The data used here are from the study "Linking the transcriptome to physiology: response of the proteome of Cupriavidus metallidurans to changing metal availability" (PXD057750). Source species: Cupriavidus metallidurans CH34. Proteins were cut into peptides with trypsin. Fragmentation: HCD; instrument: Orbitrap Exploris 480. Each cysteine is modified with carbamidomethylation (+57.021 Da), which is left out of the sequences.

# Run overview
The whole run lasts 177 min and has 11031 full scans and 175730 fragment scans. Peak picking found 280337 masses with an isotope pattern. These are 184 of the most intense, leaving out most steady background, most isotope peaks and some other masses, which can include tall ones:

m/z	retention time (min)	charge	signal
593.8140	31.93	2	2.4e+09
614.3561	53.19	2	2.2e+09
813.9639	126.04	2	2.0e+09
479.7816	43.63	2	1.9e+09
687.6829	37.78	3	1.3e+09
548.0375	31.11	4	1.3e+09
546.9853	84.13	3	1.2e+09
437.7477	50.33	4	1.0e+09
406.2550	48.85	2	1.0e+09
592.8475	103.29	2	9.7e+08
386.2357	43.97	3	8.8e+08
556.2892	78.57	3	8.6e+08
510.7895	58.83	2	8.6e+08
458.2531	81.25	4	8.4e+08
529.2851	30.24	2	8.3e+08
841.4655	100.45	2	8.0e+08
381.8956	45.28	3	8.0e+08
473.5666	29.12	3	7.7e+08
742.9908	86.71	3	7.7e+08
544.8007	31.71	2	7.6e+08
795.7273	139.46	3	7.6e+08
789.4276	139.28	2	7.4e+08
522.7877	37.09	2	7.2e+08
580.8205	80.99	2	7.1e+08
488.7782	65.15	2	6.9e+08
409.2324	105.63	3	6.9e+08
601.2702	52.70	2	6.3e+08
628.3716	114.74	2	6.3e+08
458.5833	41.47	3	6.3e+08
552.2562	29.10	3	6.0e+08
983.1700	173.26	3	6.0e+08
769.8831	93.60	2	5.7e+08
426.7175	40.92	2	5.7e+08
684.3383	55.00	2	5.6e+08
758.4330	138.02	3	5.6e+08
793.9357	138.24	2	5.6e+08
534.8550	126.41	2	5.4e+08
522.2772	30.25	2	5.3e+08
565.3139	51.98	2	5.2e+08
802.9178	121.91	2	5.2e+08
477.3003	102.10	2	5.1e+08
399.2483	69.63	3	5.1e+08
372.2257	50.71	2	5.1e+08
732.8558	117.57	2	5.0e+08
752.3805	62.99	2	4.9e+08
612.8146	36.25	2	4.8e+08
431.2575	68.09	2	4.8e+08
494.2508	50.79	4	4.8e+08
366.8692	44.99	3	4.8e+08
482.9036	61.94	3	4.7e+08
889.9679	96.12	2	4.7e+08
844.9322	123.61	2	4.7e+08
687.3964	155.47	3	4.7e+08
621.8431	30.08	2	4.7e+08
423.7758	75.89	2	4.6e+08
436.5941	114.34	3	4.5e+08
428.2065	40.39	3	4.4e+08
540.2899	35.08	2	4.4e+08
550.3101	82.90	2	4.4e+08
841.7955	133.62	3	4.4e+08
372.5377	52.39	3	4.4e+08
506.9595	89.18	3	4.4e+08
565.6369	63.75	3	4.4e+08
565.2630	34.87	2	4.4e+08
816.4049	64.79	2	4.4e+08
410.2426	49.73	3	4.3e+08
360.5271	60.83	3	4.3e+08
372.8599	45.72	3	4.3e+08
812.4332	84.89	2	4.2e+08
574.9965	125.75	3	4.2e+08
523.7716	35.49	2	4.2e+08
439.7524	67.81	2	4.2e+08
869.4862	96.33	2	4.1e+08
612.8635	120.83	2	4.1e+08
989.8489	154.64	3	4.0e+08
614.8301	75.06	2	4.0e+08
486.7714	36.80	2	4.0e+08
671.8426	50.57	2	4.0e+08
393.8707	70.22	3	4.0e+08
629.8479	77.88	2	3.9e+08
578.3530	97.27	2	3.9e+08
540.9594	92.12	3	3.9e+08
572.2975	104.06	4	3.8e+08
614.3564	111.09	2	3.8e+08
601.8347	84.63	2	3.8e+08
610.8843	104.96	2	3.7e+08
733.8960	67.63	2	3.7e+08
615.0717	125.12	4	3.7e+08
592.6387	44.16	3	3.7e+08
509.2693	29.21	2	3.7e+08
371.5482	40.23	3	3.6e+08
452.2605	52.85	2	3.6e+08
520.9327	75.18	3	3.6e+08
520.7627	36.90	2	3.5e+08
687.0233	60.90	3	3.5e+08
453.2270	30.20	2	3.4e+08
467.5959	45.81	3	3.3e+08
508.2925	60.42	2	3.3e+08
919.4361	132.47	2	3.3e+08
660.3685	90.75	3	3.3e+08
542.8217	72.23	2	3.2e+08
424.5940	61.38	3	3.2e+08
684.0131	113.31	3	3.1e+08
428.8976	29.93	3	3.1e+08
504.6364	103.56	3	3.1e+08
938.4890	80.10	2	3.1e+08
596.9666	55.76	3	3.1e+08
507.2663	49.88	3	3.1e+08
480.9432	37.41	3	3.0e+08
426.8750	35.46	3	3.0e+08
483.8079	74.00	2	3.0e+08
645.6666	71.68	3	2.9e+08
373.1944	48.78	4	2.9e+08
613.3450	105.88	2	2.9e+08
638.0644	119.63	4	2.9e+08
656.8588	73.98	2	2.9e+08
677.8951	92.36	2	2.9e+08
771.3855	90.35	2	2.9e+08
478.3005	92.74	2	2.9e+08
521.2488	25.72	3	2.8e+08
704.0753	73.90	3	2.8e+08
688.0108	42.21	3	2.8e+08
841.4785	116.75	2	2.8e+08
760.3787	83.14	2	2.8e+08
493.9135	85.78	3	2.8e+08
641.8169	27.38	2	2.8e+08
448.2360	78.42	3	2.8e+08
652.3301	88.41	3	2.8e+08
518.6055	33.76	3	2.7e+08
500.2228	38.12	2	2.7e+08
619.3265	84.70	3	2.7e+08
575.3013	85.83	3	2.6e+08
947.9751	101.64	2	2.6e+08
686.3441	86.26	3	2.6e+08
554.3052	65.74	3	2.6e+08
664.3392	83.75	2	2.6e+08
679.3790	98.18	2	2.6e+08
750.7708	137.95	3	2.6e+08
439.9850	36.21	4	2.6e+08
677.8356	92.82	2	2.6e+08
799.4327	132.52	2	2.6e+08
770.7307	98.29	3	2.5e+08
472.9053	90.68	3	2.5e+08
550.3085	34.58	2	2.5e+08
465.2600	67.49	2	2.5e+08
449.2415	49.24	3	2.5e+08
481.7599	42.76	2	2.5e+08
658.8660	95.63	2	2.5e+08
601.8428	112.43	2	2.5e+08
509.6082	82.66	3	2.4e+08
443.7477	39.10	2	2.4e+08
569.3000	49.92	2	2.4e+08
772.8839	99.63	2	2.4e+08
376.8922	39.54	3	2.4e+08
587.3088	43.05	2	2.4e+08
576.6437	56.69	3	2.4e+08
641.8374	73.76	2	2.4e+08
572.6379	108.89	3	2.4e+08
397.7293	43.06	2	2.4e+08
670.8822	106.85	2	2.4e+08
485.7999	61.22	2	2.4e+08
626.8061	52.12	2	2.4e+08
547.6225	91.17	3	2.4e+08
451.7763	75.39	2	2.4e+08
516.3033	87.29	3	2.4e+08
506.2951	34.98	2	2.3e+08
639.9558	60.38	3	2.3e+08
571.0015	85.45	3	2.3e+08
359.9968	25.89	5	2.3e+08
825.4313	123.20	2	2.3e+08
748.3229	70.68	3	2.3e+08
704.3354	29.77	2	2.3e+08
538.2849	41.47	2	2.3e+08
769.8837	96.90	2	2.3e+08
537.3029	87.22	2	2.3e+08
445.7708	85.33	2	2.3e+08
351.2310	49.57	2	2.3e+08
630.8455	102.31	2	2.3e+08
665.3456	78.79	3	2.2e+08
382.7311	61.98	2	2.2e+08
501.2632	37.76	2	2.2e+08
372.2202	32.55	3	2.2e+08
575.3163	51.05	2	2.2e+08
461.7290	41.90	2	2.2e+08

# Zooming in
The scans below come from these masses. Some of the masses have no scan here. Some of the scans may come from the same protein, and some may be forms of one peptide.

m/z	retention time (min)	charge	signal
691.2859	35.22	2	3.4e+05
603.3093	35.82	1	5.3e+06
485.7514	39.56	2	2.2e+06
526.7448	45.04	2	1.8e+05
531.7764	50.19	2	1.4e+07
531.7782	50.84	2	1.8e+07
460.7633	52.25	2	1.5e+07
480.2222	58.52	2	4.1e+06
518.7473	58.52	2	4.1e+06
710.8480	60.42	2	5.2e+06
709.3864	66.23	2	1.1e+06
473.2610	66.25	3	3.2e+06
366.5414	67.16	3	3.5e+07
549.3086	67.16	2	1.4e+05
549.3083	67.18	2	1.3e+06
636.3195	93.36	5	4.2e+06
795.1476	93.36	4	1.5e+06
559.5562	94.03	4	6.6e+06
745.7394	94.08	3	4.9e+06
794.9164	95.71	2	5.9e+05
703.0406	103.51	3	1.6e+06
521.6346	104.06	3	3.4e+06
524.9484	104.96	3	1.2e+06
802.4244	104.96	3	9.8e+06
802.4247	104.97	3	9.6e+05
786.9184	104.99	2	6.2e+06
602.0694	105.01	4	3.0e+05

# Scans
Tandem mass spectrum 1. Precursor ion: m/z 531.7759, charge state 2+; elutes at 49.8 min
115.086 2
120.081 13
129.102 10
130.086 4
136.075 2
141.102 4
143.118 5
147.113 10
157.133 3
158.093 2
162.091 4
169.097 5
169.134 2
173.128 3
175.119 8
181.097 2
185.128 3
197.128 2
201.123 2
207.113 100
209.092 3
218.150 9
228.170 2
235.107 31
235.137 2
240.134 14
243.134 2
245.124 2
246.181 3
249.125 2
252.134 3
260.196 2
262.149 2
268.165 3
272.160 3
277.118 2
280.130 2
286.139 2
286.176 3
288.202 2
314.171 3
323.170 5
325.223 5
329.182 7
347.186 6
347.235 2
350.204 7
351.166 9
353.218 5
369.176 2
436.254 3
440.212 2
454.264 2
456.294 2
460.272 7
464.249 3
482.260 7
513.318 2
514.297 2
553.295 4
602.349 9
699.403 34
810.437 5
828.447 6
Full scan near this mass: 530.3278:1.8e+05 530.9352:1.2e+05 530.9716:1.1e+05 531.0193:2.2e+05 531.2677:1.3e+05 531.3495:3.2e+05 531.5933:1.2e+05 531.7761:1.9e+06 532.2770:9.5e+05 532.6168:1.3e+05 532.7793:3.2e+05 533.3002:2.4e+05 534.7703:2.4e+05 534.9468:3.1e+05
Fragment matches:
y1 147.113
y2 218.150
y4 460.272
y6 602.349
y7 699.403
y7(2+) 350.204
y8 828.447
b2 235.107
y1-H2O 129.102
y1-NH3 130.086
y2-NH3 201.123
y3-H2O 329.182
y8-H2O 810.437
a2 207.113
internal PA-CO 141.102
internal AI-CO 157.133
internal PA 169.097
internal AI 185.128
internal PAA 240.134
internal IE 243.134
internal FE-CO 249.125
internal FE 277.118
internal AIE 314.171
internal PAAI 353.218
internal EPAA 369.176
internal PAAIE 482.260
internal PAAIEA 553.295
Imm-F 120.081
Best match: SFEPAAIEAK
How sure: 99%
Alternatives: none found

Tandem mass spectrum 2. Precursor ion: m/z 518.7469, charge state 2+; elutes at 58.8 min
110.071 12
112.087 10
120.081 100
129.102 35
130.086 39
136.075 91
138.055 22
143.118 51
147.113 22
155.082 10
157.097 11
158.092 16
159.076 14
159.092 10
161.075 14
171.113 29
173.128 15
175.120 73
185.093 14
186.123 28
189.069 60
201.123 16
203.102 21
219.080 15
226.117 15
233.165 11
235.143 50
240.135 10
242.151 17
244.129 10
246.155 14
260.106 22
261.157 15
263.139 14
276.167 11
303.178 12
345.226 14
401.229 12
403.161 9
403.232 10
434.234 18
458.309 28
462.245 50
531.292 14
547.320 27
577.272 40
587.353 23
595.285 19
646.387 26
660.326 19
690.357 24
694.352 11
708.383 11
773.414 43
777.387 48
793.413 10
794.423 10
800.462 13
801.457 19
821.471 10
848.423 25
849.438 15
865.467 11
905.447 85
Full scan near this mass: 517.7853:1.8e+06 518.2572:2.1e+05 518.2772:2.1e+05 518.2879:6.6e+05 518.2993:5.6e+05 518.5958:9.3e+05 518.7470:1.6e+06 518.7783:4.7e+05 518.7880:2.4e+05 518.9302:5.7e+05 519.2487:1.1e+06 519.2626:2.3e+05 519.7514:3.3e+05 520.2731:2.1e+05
Fragment matches:
y1 175.120
y2 276.167
y3 462.245
y4 577.272
y5 690.357
y6 777.387
y7 848.423
y8 905.447
b2 189.069
b3 260.106
y1-NH3 158.092
a2 161.075
internal DWT 403.161
Imm-R-NH3 112.087
Imm-W 159.092
Best match: MGASIDWTR
How sure: 99%
Alternatives: none found

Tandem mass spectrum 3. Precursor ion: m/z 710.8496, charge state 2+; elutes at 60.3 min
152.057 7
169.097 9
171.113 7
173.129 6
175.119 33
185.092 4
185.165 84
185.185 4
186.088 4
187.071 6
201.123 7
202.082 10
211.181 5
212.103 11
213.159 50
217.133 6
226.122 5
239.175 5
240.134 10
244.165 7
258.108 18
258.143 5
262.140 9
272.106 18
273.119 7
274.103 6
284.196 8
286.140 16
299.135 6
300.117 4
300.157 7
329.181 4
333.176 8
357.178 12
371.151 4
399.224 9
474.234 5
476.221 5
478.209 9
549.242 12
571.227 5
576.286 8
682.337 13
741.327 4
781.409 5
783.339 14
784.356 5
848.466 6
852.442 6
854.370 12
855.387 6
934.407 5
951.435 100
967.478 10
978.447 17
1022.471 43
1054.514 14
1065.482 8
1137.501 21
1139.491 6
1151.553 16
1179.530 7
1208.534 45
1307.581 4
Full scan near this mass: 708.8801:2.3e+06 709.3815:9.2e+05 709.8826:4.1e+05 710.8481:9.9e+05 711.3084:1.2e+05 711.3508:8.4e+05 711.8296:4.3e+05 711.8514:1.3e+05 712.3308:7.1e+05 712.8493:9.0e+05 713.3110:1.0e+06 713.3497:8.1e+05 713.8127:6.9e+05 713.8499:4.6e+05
Fragment matches:
y1 175.119
y4 478.209
y5 549.242
y7 783.339
y9 951.435
y9(2+) 476.221
y10 1022.471
y11 1137.501
y12 1208.534
b2 213.159
b3 284.196
b4 399.224
y2-NH3 273.119
y9-NH3 934.407
a2 185.165
internal AP 169.097
internal VA 171.113
internal AD 187.071
internal APA 240.134
internal ADA 258.108
internal VAD 286.140
internal VADA 357.178
internal PAAYA 474.234
Best match: IVADAPAAYAGMDR
How sure: 99%
Alternatives: none found

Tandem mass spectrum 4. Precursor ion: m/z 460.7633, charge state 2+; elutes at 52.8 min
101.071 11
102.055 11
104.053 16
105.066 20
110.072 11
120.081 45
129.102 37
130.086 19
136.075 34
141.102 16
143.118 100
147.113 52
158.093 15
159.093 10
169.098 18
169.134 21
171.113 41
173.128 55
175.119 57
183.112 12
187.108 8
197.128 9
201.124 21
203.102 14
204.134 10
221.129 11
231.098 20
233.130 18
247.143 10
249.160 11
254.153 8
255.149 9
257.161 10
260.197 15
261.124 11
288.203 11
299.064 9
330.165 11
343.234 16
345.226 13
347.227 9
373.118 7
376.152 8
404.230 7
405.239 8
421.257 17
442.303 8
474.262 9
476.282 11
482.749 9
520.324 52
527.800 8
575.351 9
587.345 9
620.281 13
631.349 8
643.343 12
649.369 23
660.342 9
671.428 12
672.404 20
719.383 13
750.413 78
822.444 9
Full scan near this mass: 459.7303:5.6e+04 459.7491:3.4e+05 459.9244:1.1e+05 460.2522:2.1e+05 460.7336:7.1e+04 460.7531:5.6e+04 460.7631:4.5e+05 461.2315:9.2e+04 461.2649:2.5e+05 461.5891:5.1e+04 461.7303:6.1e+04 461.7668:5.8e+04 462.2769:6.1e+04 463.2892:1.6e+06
Fragment matches:
y1 175.119
y3 421.257
y4 520.324
y5 649.369
y6 750.413
b2 171.113
y1-NH3 158.093
y2-NH3 257.161
y3-NH3 404.230
y5-H2O 631.349
b3-H2O 254.153
a2 143.118
internal VTE 330.165
Imm-E 102.055
Imm-F 120.081
Best match: AVTEVFVR
How sure: 90%
Alternatives: none found

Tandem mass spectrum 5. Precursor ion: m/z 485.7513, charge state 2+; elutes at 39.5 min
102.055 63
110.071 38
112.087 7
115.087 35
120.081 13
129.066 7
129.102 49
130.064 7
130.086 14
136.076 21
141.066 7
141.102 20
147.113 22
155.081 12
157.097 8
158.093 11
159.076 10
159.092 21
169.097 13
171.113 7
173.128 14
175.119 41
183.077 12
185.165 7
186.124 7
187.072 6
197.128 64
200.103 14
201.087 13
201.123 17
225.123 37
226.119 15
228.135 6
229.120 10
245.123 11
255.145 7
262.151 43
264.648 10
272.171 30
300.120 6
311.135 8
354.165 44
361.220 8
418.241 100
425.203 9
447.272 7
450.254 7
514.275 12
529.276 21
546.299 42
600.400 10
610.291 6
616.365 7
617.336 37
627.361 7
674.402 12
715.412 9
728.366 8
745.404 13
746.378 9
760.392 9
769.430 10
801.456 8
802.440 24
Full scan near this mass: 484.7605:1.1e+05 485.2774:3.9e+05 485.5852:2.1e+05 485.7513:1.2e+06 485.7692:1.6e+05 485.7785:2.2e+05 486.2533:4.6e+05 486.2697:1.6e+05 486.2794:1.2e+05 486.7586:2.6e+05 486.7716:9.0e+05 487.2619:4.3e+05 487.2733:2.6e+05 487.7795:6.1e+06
Fragment matches:
y1 175.119
y2 262.151
y3 361.220
y4 418.241
y5 546.299
y6 617.336
y7 746.378
b2 225.123
b3 354.165
b4 425.203
y1-NH3 158.093
y2-NH3 245.123
y5-NH3 529.276
y5-H2O(2+) 264.648
y7-H2O 728.366
a2 197.128
internal GV-CO 129.102
internal GV 157.097
internal EA-H2O 183.077
internal AQ 200.103
internal EA 201.087
Imm-E 102.055
Imm-R-NH3 112.087
Best match: (pyro)-QLEAQGVSR
How sure: 99%
Alternatives: none found

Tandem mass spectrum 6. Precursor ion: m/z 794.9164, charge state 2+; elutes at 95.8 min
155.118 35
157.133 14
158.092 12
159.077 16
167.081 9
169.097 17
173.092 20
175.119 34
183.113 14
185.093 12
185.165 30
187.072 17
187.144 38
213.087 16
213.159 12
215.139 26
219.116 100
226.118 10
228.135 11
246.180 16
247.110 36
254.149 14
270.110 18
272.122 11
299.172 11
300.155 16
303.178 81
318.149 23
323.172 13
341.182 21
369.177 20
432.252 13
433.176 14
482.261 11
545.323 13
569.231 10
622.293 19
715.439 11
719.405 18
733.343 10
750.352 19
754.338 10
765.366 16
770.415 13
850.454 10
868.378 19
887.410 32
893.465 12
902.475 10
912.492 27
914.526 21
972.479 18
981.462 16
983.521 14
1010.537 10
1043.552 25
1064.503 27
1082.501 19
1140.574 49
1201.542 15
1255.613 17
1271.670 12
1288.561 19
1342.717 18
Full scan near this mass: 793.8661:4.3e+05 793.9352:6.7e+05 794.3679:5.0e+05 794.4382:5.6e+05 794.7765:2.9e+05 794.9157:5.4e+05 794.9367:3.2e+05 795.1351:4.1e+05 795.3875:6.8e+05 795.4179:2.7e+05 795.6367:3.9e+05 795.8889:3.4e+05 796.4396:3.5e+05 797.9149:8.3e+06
Fragment matches:
y2 246.180
y4 432.252
y5 545.323
y7 715.439
y9 914.526
y10 1043.552
y12 1271.670
y13 1342.717
b2 247.110
b3 318.149
b4 433.176
b2-CH4SO 183.113
b3-CH4SO 254.149
b4-CH4SO 369.177
b5-CH4SO 482.261
b11-NH3 1140.574
a2 219.116
internal QGL 299.172
internal ADL 300.155
Best match: M(ox)VADLEAQGLLGEVK
How sure: 99%
Alternatives: none found

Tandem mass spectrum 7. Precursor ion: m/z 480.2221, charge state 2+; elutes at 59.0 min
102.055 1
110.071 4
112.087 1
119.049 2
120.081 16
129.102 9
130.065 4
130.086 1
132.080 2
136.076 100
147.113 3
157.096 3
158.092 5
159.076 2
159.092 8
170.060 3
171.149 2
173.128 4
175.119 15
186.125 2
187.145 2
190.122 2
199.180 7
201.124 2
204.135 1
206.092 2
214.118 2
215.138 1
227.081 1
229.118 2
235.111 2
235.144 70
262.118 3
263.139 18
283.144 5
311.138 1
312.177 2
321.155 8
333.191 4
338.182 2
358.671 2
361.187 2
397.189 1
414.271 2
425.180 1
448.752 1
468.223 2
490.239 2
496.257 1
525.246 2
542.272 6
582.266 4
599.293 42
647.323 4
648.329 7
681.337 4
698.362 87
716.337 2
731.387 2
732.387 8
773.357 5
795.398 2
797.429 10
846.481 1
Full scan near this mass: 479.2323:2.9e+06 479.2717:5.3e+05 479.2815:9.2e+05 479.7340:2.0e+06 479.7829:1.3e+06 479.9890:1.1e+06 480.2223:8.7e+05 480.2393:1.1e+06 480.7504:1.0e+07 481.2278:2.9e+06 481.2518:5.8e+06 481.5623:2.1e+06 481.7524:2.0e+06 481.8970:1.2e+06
Fragment matches:
y1 175.119
y3 490.239
y5 716.337
y5(2+) 358.671
y6 773.357
y1-NH3 158.092
Imm-E 102.055
Imm-R-NH3 112.087
Imm-W 159.092
Best match: WGPEWER
How sure: 90%
Alternatives: none found

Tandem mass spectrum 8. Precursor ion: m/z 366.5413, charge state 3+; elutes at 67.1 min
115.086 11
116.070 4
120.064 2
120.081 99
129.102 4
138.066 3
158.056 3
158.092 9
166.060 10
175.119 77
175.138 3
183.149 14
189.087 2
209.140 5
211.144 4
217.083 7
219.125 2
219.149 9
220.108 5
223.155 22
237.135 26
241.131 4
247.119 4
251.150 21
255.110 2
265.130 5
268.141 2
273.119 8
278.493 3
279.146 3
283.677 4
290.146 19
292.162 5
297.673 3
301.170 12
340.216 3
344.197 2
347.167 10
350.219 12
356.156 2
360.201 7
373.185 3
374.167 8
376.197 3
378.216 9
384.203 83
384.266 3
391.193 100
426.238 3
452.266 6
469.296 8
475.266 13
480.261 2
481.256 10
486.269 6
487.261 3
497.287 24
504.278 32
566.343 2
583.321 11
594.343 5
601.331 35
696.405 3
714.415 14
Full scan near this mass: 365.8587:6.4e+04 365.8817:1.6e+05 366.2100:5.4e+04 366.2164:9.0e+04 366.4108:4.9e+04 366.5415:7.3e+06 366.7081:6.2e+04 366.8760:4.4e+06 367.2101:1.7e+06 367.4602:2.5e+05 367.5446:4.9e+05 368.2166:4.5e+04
Fragment matches:
y1 175.119
y2 290.146
y3 391.193
y4 504.278
y5 601.331
y5(2+) 301.170
y6 714.415
y7(2+) 426.238
b3 384.203
b4 497.287
b5 594.343
b5(2+) 297.673
y1-NH3 158.092
y2-NH3 273.119
y3-H2O 373.185
y3-NH3 374.167
y4-H2O 486.269
y5-H2O 583.321
y5-H2O(2+) 292.162
y6-H2O 696.405
a2 219.149
a5 566.343
internal LP-CO 183.149
internal TD-CO 189.087
internal VH-CO 209.140
internal LP 211.144
internal TD 217.083
internal HL-CO 223.155
internal VH 237.135
internal HL 251.150
internal VHL 350.219
Imm-F 120.081
Best match: FVHLPLTDR
How sure: 99%
Alternatives: none found

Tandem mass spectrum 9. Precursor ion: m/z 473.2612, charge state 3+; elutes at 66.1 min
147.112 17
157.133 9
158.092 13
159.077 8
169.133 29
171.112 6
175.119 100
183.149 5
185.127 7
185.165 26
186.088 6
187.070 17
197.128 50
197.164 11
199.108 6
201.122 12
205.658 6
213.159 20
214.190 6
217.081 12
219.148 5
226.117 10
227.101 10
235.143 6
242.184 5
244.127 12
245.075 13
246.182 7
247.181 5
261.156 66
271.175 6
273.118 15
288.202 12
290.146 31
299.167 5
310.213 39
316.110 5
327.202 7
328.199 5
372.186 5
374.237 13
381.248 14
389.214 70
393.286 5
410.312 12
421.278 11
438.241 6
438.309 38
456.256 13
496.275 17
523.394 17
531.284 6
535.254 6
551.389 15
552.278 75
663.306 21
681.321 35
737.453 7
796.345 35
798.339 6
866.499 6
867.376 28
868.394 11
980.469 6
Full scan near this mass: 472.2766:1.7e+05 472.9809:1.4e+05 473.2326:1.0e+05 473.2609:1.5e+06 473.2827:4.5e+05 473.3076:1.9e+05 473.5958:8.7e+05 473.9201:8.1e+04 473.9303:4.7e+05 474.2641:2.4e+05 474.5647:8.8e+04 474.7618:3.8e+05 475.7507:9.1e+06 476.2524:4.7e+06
Fragment matches:
y1 175.119
y2 290.146
y3 389.214
y4 552.278
y5 681.321
y6 796.345
y7 867.376
y8 980.469
b2 242.184
b4 438.309
b5 551.389
b7 737.453
b8 866.499
y1-NH3 158.092
y2-NH3 273.118
y3-NH3 372.186
y4-NH3 535.254
y5-H2O 663.306
b4-NH3 421.278
a2 214.190
a4 410.312
a5 523.394
internal IA-CO 157.133
internal AD-CO 159.077
internal PV-CO 169.133
internal IA 185.127
internal VI-CO 185.165
internal AD 187.070
internal PV 197.128
internal VI 213.159
internal DE-CO 217.081
internal DE 245.075
internal IPV 310.213
internal PVIA 381.248
internal PVIAD 496.275
Best match: KIPVIADEYVDR
How sure: 99%
Alternatives: none found

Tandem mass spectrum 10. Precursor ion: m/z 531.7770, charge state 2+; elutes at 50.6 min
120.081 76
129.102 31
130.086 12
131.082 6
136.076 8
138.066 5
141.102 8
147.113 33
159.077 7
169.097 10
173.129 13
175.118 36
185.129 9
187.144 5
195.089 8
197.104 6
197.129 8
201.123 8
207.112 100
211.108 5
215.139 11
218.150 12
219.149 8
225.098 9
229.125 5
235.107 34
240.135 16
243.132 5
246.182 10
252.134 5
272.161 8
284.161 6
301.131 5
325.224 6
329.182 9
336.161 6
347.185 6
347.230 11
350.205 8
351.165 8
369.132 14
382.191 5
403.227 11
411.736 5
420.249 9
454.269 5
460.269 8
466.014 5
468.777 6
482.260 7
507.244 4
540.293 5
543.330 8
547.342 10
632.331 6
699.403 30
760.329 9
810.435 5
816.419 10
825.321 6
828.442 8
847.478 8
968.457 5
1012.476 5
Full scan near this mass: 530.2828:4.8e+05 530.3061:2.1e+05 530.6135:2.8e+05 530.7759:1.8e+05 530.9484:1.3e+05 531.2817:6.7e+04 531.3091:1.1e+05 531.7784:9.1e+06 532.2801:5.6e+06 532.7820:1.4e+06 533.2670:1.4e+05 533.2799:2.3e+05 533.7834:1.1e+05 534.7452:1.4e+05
The same precursor as scan 1. The peaks in common include that scan's b2, y1, y2, y7, y7(2+) and y8.
Fragment matches:
y1 147.113
y2 218.150
y7 699.403
y7(2+) 350.205
y8 828.442
b2 235.107
y1-H2O 129.102
y1-NH3 130.086
y2-NH3 201.123
y3-H2O 329.182
y8-H2O 810.435
a2 207.112
internal PA-CO 141.102
internal PA 169.097
internal AI 185.129
internal IE-CO 215.139
internal PAA 240.135
internal IE 243.132
internal PAAIE 482.260
Imm-F 120.081
Best match: SFEPAAIEAK
How sure: 99%
Alternatives: none found

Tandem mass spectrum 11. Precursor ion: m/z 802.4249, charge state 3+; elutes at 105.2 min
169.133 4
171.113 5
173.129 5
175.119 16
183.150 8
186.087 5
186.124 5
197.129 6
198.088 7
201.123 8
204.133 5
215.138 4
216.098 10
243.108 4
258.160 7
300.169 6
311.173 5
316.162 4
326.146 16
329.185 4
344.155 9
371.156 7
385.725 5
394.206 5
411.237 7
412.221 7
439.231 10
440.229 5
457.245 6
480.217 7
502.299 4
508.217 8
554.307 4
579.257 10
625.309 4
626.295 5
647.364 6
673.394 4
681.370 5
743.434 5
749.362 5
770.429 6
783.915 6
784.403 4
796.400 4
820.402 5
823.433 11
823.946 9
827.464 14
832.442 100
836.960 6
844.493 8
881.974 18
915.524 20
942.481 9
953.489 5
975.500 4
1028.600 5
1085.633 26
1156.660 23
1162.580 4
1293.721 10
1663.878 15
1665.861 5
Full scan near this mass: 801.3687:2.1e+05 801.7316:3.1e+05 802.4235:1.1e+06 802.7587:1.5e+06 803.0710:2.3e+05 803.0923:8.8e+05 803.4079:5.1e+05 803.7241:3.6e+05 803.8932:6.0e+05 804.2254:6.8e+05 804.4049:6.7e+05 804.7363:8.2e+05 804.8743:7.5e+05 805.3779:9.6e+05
Fragment matches:
y1 175.119
y4 502.299
y6 743.434
y7 844.493
y8 915.524
y9 1028.600
y10 1085.633
y11 1156.660
y12 1293.721
y12(2+) 647.364
y15(2+) 783.915
y16 1663.878
y16(2+) 832.442
y17(2+) 881.974
b3 243.108
b4 344.155
b5 457.245
b12(2+) 625.309
y7-NH3 827.464
y16-H2O(2+) 823.433
b4-H2O 326.146
b5-H2O 439.231
b6-NH3 626.295
a4 316.162
internal VP-CO 169.133
internal GI 171.113
internal AN 186.087
internal VP 197.129
internal NT-H2O 198.088
internal TL 215.138
internal NT 216.098
internal LW 300.169
internal PGTD 371.156
internal WVPG 440.229
internal PGTDH 508.217
Best match: GANTLWVPGTDHAGIATQIVVER
How sure: 99%
Alternatives: none found

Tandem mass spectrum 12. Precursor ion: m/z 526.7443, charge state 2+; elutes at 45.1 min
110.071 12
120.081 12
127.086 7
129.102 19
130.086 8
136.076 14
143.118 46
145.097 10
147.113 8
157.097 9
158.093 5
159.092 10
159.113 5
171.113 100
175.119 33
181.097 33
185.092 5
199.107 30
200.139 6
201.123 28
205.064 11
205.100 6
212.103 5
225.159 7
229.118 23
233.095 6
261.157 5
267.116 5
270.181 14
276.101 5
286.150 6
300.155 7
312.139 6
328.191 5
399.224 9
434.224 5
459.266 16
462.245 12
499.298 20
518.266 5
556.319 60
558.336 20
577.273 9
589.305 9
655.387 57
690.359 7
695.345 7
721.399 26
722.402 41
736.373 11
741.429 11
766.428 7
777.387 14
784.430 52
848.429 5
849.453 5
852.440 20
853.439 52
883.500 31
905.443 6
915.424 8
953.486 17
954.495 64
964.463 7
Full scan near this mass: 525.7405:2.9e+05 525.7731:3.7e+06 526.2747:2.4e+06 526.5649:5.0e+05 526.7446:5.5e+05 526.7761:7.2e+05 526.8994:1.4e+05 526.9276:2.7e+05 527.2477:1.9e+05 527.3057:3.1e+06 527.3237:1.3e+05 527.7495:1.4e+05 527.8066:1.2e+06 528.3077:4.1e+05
Against scan 2, the neutral mass is about 15.99 Da heavier. Recurring here: scan 2's y1, y3, y4, y5, y6, y7 and y8. Shifted by that mass: scan 2's b2 to 205.064, b3 to 276.101.
Fragment matches:
y1 175.119
y3 462.245
y4 577.273
y5 690.359
y6 777.387
y7 848.429
y8 905.443
b2 205.064
b3 276.101
y1-NH3 158.093
b3-CH4SO 212.103
Imm-W 159.092
Best match: M(ox)GASIDWTR
How sure: 90%
Alternatives: none found
Likely co-fragmented peptide: VAVEVGPVQR [z=2] - b2 171.113, b3 270.181, b4 399.224, y4 499.298, y5 556.319, y6 655.387, y7 784.430, y8 883.500

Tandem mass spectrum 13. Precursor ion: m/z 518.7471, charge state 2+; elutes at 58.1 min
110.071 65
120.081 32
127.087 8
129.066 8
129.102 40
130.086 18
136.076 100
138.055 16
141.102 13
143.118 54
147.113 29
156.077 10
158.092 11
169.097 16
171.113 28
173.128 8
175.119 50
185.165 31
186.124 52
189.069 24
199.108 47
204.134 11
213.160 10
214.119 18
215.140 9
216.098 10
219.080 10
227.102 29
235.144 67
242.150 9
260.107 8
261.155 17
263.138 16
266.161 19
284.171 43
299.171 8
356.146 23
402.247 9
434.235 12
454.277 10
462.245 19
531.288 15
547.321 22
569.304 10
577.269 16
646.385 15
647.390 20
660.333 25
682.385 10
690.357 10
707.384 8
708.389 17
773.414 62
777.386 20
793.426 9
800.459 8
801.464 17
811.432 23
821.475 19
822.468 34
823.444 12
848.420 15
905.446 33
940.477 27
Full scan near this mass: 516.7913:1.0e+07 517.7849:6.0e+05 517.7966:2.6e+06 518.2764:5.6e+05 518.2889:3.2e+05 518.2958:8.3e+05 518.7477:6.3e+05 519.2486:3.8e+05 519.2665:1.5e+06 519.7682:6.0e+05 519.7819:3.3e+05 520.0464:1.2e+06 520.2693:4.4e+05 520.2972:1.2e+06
Same precursor as scan 2. The peaks in common include that scan's b3, y1, y3, y4, y5, y6, y7 and y8.
Fragment matches:
y1 175.119
y3 462.245
y4 577.269
y5 690.357
y6 777.386
y7 848.420
y8 905.446
b2 189.069
b3 260.107
y1-NH3 158.092
Best match: MGASIDWTR
How sure: 90%
Alternatives: none found

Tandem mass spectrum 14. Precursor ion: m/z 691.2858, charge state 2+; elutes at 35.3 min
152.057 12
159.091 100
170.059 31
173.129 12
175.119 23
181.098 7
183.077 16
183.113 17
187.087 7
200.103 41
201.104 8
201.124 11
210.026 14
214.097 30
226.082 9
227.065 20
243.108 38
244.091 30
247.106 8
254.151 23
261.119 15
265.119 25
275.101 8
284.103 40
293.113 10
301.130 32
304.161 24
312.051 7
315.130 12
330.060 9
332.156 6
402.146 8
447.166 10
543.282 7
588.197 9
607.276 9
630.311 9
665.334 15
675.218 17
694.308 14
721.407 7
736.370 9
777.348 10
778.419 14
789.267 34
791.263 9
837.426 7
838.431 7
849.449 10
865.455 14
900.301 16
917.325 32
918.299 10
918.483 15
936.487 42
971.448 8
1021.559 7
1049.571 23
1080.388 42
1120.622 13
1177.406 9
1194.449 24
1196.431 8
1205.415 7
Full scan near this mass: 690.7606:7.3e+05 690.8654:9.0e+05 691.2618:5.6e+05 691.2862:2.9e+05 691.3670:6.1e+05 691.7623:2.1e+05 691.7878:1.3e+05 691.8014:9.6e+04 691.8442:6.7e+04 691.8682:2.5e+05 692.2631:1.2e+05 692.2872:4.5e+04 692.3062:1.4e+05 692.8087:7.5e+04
Fragment matches:
y5 607.276
y6 694.308
b2 293.113
y6-CH4SO 630.311
y7-CH4SO 777.348
b2-H2O 275.101
a2 265.119
Best match: EYFTM(ox)SPEM(ox)SK
How sure: 90%
Alternatives: none found
Likely co-fragmented peptide: VTALAQHGSAIAQN [z=2] - b2 201.124, y2 261.119, y3 332.156, b8 778.419, b9 865.455, b10 936.487, b11 1049.571

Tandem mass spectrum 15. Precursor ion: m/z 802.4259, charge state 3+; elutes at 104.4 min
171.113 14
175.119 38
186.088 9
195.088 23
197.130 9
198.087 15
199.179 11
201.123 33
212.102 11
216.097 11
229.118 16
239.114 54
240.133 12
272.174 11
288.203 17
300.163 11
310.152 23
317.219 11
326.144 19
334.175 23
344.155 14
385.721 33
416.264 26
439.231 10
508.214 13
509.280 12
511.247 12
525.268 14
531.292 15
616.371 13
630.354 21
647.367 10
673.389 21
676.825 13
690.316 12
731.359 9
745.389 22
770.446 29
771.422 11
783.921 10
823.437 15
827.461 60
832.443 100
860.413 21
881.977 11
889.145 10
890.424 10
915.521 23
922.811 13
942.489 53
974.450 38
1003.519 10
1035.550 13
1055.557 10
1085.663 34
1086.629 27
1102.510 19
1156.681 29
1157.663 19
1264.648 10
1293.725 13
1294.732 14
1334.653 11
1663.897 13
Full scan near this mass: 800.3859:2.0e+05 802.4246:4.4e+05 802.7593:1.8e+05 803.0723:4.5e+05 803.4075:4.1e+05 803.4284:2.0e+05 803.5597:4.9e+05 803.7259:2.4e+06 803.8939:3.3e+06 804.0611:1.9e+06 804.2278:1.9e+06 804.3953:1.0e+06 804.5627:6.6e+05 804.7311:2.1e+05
The same precursor as scan 11. Shared peaks include that scan's y8, y11, y12, y12(2+), y15(2+), y16, y16(2+) and y17(2+).
Fragment matches:
y1 175.119
y8 915.521
y11 1156.681
y12 1293.725
y12(2+) 647.367
y15(2+) 783.921
y16 1663.897
y16(2+) 832.443
y17(2+) 881.977
b4 344.155
y7-NH3 827.461
y16-H2O(2+) 823.437
b4-H2O 326.144
b5-H2O 439.231
internal PGTDH 508.214
y12 isotope 1294.732
Best match: GANTLWVPGTDHAGIATQIVVER
How sure: 90%
Alternatives: none found

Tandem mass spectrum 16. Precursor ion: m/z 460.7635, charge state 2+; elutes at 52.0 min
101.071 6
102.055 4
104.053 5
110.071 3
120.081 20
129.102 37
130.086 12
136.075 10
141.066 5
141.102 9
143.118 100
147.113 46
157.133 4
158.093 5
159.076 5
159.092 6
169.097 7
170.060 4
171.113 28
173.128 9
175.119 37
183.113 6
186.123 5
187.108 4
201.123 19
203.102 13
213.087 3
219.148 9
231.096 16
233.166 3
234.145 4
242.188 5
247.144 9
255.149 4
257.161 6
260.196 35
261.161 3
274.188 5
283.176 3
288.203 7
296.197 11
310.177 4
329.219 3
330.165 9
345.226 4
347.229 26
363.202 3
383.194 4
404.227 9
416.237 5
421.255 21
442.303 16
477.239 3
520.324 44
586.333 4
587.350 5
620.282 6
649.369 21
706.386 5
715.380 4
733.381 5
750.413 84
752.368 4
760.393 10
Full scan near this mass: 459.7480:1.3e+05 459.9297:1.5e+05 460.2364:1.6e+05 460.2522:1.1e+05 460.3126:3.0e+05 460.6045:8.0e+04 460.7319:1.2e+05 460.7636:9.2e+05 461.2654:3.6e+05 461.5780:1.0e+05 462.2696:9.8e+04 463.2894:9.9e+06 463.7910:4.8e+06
The same precursor as scan 4. Recurring here: that scan's b2, y1, y3, y4, y5 and y6.
Fragment matches:
y1 175.119
y2 274.188
y3 421.255
y4 520.324
y5 649.369
y6 750.413
b2 171.113
y1-NH3 158.093
y2-NH3 257.161
y3-NH3 404.227
y6-NH3 733.381
y7-H2O(2+) 416.237
b4-H2O 383.194
a2 143.118
internal VT-CO 173.128
internal VT-H2O 183.113
internal VT 201.123
internal TE-CO 203.102
internal TE-H2O 213.087
internal VF-CO 219.148
internal TE 231.096
internal VF 247.144
internal VTE 330.165
Imm-E 102.055
Imm-F 120.081
Best match: AVTEVFVR
How sure: 98%
Alternatives: none found

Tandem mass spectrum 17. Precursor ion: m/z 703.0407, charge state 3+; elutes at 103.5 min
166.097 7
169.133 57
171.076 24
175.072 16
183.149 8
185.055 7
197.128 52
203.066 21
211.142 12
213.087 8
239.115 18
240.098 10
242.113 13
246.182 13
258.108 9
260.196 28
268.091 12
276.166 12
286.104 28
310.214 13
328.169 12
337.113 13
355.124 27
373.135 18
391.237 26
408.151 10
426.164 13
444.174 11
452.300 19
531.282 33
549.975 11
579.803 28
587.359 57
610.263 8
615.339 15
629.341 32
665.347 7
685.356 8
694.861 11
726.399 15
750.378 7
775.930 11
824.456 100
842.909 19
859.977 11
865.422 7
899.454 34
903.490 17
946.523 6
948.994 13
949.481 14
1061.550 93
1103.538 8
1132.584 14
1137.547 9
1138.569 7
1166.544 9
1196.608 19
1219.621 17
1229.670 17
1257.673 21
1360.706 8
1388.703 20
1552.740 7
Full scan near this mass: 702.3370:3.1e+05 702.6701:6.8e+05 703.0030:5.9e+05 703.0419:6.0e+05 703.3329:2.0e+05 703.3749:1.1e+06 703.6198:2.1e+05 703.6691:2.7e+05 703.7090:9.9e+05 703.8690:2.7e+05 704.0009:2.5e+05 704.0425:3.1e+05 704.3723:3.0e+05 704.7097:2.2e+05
Fragment matches:
y2 246.182
y12(2+) 685.356
y15(2+) 842.909
y16(2+) 899.454
y17(2+) 948.994
y18(3+) 665.347
b2 211.142
b3 310.214
a2 183.149
Best match: IPVIADEYVDREFGTGVVK
How sure: 90%
Alternatives: none found

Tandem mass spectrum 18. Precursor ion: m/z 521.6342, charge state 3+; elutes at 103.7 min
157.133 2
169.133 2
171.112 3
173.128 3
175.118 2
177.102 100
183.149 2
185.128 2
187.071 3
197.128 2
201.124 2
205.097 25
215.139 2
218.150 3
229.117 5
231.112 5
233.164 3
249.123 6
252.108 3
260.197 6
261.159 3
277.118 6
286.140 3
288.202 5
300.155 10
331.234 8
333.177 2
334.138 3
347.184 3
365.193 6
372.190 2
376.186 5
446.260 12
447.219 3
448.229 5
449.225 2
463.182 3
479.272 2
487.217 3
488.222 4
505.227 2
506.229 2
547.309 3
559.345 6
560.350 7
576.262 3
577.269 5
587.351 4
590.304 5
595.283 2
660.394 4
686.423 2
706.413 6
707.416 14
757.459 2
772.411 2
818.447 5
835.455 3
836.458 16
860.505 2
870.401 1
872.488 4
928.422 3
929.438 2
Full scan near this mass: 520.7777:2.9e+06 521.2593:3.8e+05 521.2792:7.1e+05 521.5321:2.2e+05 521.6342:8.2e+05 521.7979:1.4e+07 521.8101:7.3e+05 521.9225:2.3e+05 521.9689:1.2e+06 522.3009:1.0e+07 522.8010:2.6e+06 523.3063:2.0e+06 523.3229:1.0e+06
Fragment matches:
y2 218.150
y3 333.177
y4 446.260
y5 547.309
y6 660.394
y8 860.505
b2 252.108
b3 365.193
b5 590.304
y2-NH3 201.124
b3-H2O 347.184
b7-H2O 772.411
Best match: HNLPQLSILTLDAK
How sure: 90%
Alternatives: none found
Likely co-fragmented peptide: GIDAVLADLR [z=2] - b2 171.112, y1 175.118, b3 286.140, y2 288.202, y5 587.351, y6 686.423, y7 757.459, y8 872.488

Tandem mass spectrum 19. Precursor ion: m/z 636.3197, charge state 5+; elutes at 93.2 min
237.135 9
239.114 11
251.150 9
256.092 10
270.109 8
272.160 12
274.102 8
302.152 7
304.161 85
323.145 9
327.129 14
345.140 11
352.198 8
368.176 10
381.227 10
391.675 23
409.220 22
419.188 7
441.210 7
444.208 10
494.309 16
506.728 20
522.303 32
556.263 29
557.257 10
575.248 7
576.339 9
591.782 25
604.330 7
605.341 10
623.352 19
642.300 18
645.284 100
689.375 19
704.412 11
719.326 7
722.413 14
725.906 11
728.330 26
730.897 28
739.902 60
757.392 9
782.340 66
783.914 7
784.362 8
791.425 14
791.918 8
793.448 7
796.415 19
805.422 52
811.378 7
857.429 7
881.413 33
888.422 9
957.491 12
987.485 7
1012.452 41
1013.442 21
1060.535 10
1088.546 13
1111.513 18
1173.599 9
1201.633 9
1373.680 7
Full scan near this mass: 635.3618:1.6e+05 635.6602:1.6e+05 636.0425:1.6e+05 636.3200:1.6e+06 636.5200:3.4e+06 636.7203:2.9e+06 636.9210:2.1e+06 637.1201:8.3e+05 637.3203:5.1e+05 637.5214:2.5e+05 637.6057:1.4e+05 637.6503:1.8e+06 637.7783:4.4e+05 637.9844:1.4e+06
Fragment matches:
y2 304.161
y3 419.188
y5 645.284
y5(2+) 323.145
y6 782.340
y6(2+) 391.675
y7 881.413
y7(2+) 441.210
y8 1012.452
y8(2+) 506.728
y9 1111.513
y9(2+) 556.263
y10(2+) 591.782
y11(2+) 642.300
y13(2+) 728.330
b3 272.160
b4 409.220
b5 522.303
b6 623.352
b7 722.413
b8 793.448
b13(2+) 689.375
b14(2+) 739.902
b15(2+) 805.422
y13-H2O(2+) 719.326
b6-H2O 605.341
b7-H2O 704.412
b14-H2O(2+) 730.897
b15-H2O(2+) 796.415
a4 381.227
a5 494.309
internal VH 237.135
internal TH 239.114
internal HL 251.150
internal GDT-H2O 256.092
internal GDT 274.102
internal MLG 302.152
internal GDTA 345.140
internal LTH 352.198
internal MVH 368.176
Best match: GLTHLTVATTRPETMLGDTAVMVHPEDER
How sure: 99%
Alternatives: none found

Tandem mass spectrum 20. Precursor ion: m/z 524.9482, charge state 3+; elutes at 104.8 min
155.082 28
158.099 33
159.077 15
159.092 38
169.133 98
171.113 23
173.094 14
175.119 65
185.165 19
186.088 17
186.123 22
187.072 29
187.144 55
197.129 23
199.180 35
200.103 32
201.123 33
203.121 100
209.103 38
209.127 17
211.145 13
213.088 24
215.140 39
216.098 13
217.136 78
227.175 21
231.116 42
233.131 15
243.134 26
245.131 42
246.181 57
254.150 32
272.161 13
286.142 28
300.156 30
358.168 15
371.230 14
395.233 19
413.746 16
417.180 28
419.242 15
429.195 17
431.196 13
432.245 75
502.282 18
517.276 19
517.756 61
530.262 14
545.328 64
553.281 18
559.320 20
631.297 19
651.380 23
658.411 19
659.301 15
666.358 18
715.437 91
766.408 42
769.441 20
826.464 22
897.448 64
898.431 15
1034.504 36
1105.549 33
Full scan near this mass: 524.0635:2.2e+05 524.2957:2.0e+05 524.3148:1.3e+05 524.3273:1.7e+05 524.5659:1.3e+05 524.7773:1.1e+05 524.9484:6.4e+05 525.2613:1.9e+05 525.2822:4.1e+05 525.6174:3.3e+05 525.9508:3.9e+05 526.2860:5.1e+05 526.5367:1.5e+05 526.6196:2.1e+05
Compared with scan 6, the neutral mass is about 16.00 Da lighter. Shared peaks include scan 6's y2, y4, y5 and y7. Shifted by that mass: that scan's b2 to 231.116, b4 to 417.180.
Fragment matches:
y2 246.181
y4 432.245
y5 545.328
y6 658.411
y7 715.437
b2 231.116
b4 417.180
b5 530.262
b6 659.301
y8-NH3 826.464
a2 203.121
internal ADL 300.156
internal ADLE 429.195
Best match: MVADLEAQGLLGEVK
How sure: 99%
Alternatives: none found

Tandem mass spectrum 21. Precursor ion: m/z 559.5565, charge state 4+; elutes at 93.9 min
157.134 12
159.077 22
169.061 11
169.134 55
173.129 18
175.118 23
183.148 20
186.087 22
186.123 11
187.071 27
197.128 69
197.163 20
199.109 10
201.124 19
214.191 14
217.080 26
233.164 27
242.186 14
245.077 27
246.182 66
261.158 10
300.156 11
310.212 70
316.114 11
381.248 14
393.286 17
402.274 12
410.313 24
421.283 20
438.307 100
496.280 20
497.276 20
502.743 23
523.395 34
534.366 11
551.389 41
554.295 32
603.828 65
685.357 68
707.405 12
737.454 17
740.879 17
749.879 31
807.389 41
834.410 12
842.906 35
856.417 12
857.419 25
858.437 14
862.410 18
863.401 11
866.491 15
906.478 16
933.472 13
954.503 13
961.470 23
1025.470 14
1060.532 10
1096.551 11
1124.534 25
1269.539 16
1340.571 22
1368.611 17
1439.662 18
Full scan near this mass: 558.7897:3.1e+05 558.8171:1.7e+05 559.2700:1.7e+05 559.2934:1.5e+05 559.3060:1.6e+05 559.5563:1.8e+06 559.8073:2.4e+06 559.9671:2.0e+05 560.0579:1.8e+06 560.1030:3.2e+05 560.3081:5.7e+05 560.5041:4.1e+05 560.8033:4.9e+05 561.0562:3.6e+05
Relative to scan 17, the neutral mass is about 128.10 Da heavier. The peaks in common include scan 17's y2, y12(2+) and y15(2+). Moved by the same mass: scan 17's b3 to 438.307 (b4 here).
Fragment matches:
y2 246.182
y3(2+) 173.129
y4 402.274
y7 707.405
y10(2+) 554.295
y11(2+) 603.828
y12(2+) 685.357
y13(2+) 749.879
y14(2+) 807.389
y15(2+) 842.906
b2 242.186
b4 438.307
b5 551.389
b7 737.454
b8 866.491
y13-H2O(2+) 740.879
y15-NH3(2+) 834.410
b4-NH3 421.283
b5-NH3 534.366
b15-NH3(2+) 858.437
a2 214.191
a4 410.313
a5 523.395
internal GT 159.077
internal PV-CO 169.134
internal AD 187.071
internal PV 197.128
internal DE-CO 217.080
internal DE 245.077
internal IAD 300.156
internal IPV 310.212
internal ADE 316.114
internal PVIA 381.248
Best match: KIPVIADEYVDREFGTGVVK
How sure: 99%
Alternatives: none found

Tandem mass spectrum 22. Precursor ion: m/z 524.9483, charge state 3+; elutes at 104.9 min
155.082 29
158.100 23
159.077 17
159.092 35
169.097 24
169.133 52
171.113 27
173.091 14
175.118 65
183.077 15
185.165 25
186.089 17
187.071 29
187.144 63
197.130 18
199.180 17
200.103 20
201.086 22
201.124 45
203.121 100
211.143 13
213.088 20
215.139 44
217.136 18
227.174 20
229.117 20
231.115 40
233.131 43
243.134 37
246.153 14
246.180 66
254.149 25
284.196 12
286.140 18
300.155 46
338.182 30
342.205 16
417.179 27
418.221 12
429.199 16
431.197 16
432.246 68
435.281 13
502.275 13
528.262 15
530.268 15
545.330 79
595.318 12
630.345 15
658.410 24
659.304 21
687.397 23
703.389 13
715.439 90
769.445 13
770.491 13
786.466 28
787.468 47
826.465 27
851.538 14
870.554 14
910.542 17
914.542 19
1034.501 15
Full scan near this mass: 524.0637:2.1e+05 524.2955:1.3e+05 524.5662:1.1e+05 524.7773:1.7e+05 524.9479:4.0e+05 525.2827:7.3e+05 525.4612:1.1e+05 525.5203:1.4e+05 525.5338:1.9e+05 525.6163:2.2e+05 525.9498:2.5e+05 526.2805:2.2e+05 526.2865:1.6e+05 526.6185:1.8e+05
Same precursor as scan 20 and at about the same time. The peaks in common include that scan's b4, b5, b6, y2, y4, y5, y6 and y7.
Fragment matches:
y2 246.180
y4 432.246
y5 545.330
y6 658.410
y7 715.439
y9 914.542
b2 231.115
b4 417.179
b5 530.268
b6 659.304
y8-NH3 826.465
a2 203.121
internal GLL 284.196
internal VAD 286.140
internal ADL 300.155
internal ADLE 429.199
Best match: MVADLEAQGLLGEVK
How sure: 99%
Alternatives: none found

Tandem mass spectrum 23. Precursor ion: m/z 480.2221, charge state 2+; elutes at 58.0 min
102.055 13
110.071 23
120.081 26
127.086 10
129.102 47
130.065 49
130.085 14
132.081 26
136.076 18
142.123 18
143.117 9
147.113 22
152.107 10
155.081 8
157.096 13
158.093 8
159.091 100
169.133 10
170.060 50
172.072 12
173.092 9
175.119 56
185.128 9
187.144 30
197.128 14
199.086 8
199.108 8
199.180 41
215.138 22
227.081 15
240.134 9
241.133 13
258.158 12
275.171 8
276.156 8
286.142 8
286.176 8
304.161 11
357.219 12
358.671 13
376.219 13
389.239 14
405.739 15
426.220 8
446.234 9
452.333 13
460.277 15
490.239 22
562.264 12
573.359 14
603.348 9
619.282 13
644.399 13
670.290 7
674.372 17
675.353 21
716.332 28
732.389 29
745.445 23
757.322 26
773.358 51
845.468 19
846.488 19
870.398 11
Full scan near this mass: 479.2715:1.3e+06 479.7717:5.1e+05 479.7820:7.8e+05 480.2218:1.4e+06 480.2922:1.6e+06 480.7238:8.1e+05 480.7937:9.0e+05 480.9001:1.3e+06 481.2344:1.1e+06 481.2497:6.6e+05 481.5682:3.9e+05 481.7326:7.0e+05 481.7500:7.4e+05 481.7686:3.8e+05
Same precursor as scan 7. The peaks in common include that scan's y1, y3, y5, y5(2+) and y6.
Fragment matches:
y1 175.119
y2 304.161
y3 490.239
y4 619.282
y5 716.332
y5(2+) 358.671
y6 773.358
y1-NH3 158.093
Imm-E 102.055
Imm-W 159.091
Best match: WGPEWER
How sure: 99%
Alternatives: none found
Likely co-fragmented peptide: LTTALALEK [z=2] - y1 147.113, b2 215.138, y2 276.156, y3 389.239, y4 460.277, y5 573.359, y6 644.399, y7 745.445, y8 846.488

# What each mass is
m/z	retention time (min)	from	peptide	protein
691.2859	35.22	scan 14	EYFTM(ox)SPEM(ox)SK	valS
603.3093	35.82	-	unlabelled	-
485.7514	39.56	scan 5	(pyro)-QLEAQGVSR	valS
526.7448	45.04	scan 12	M(ox)GASIDWTR	valS
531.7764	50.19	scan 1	SFEPAAIEAK	valS
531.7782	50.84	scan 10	SFEPAAIEAK	valS
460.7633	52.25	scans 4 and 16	AVTEVFVR	valS
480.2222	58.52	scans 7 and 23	WGPEWER	valS
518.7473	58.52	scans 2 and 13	MGASIDWTR	valS
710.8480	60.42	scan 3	IVADAPAAYAGMDR	valS
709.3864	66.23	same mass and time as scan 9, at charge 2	KIPVIADEYVDR	valS
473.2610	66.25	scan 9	KIPVIADEYVDR	valS
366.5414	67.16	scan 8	FVHLPLTDR	valS
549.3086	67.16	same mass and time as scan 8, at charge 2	FVHLPLTDR	valS
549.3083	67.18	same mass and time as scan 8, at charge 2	FVHLPLTDR	valS
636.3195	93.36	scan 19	GLTHLTVATTRPETMLGDTAVMVHPEDER	valS
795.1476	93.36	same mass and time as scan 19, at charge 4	GLTHLTVATTRPETMLGDTAVMVHPEDER	valS
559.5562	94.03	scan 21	KIPVIADEYVDREFGTGVVK	valS
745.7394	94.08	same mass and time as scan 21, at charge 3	KIPVIADEYVDREFGTGVVK	valS
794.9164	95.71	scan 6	M(ox)VADLEAQGLLGEVK	valS
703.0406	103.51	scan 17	IPVIADEYVDREFGTGVVK	valS
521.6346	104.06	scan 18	HNLPQLSILTLDAK	valS
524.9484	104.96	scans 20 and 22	MVADLEAQGLLGEVK	valS
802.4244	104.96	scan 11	GANTLWVPGTDHAGIATQIVVER	valS
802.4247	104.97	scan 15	GANTLWVPGTDHAGIATQIVVER	valS
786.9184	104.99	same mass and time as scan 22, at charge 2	MVADLEAQGLLGEVK	valS
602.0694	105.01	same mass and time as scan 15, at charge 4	GANTLWVPGTDHAGIATQIVVER	valS

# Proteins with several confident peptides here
- Scans 1, 2, 3, 4, 5, 6, 7, 8, 9, 10, 11, 12, 13, 14, 15, 16, 17, 18, 19, 20, 21, 22 and 23: 15 peptides of Valine--tRNA ligase (valS, Q1LK19). These scans cover residues 11-27, 77-108, 138-165, 218-246, 254-282, 298-325 and 332-346 of its 955 residues.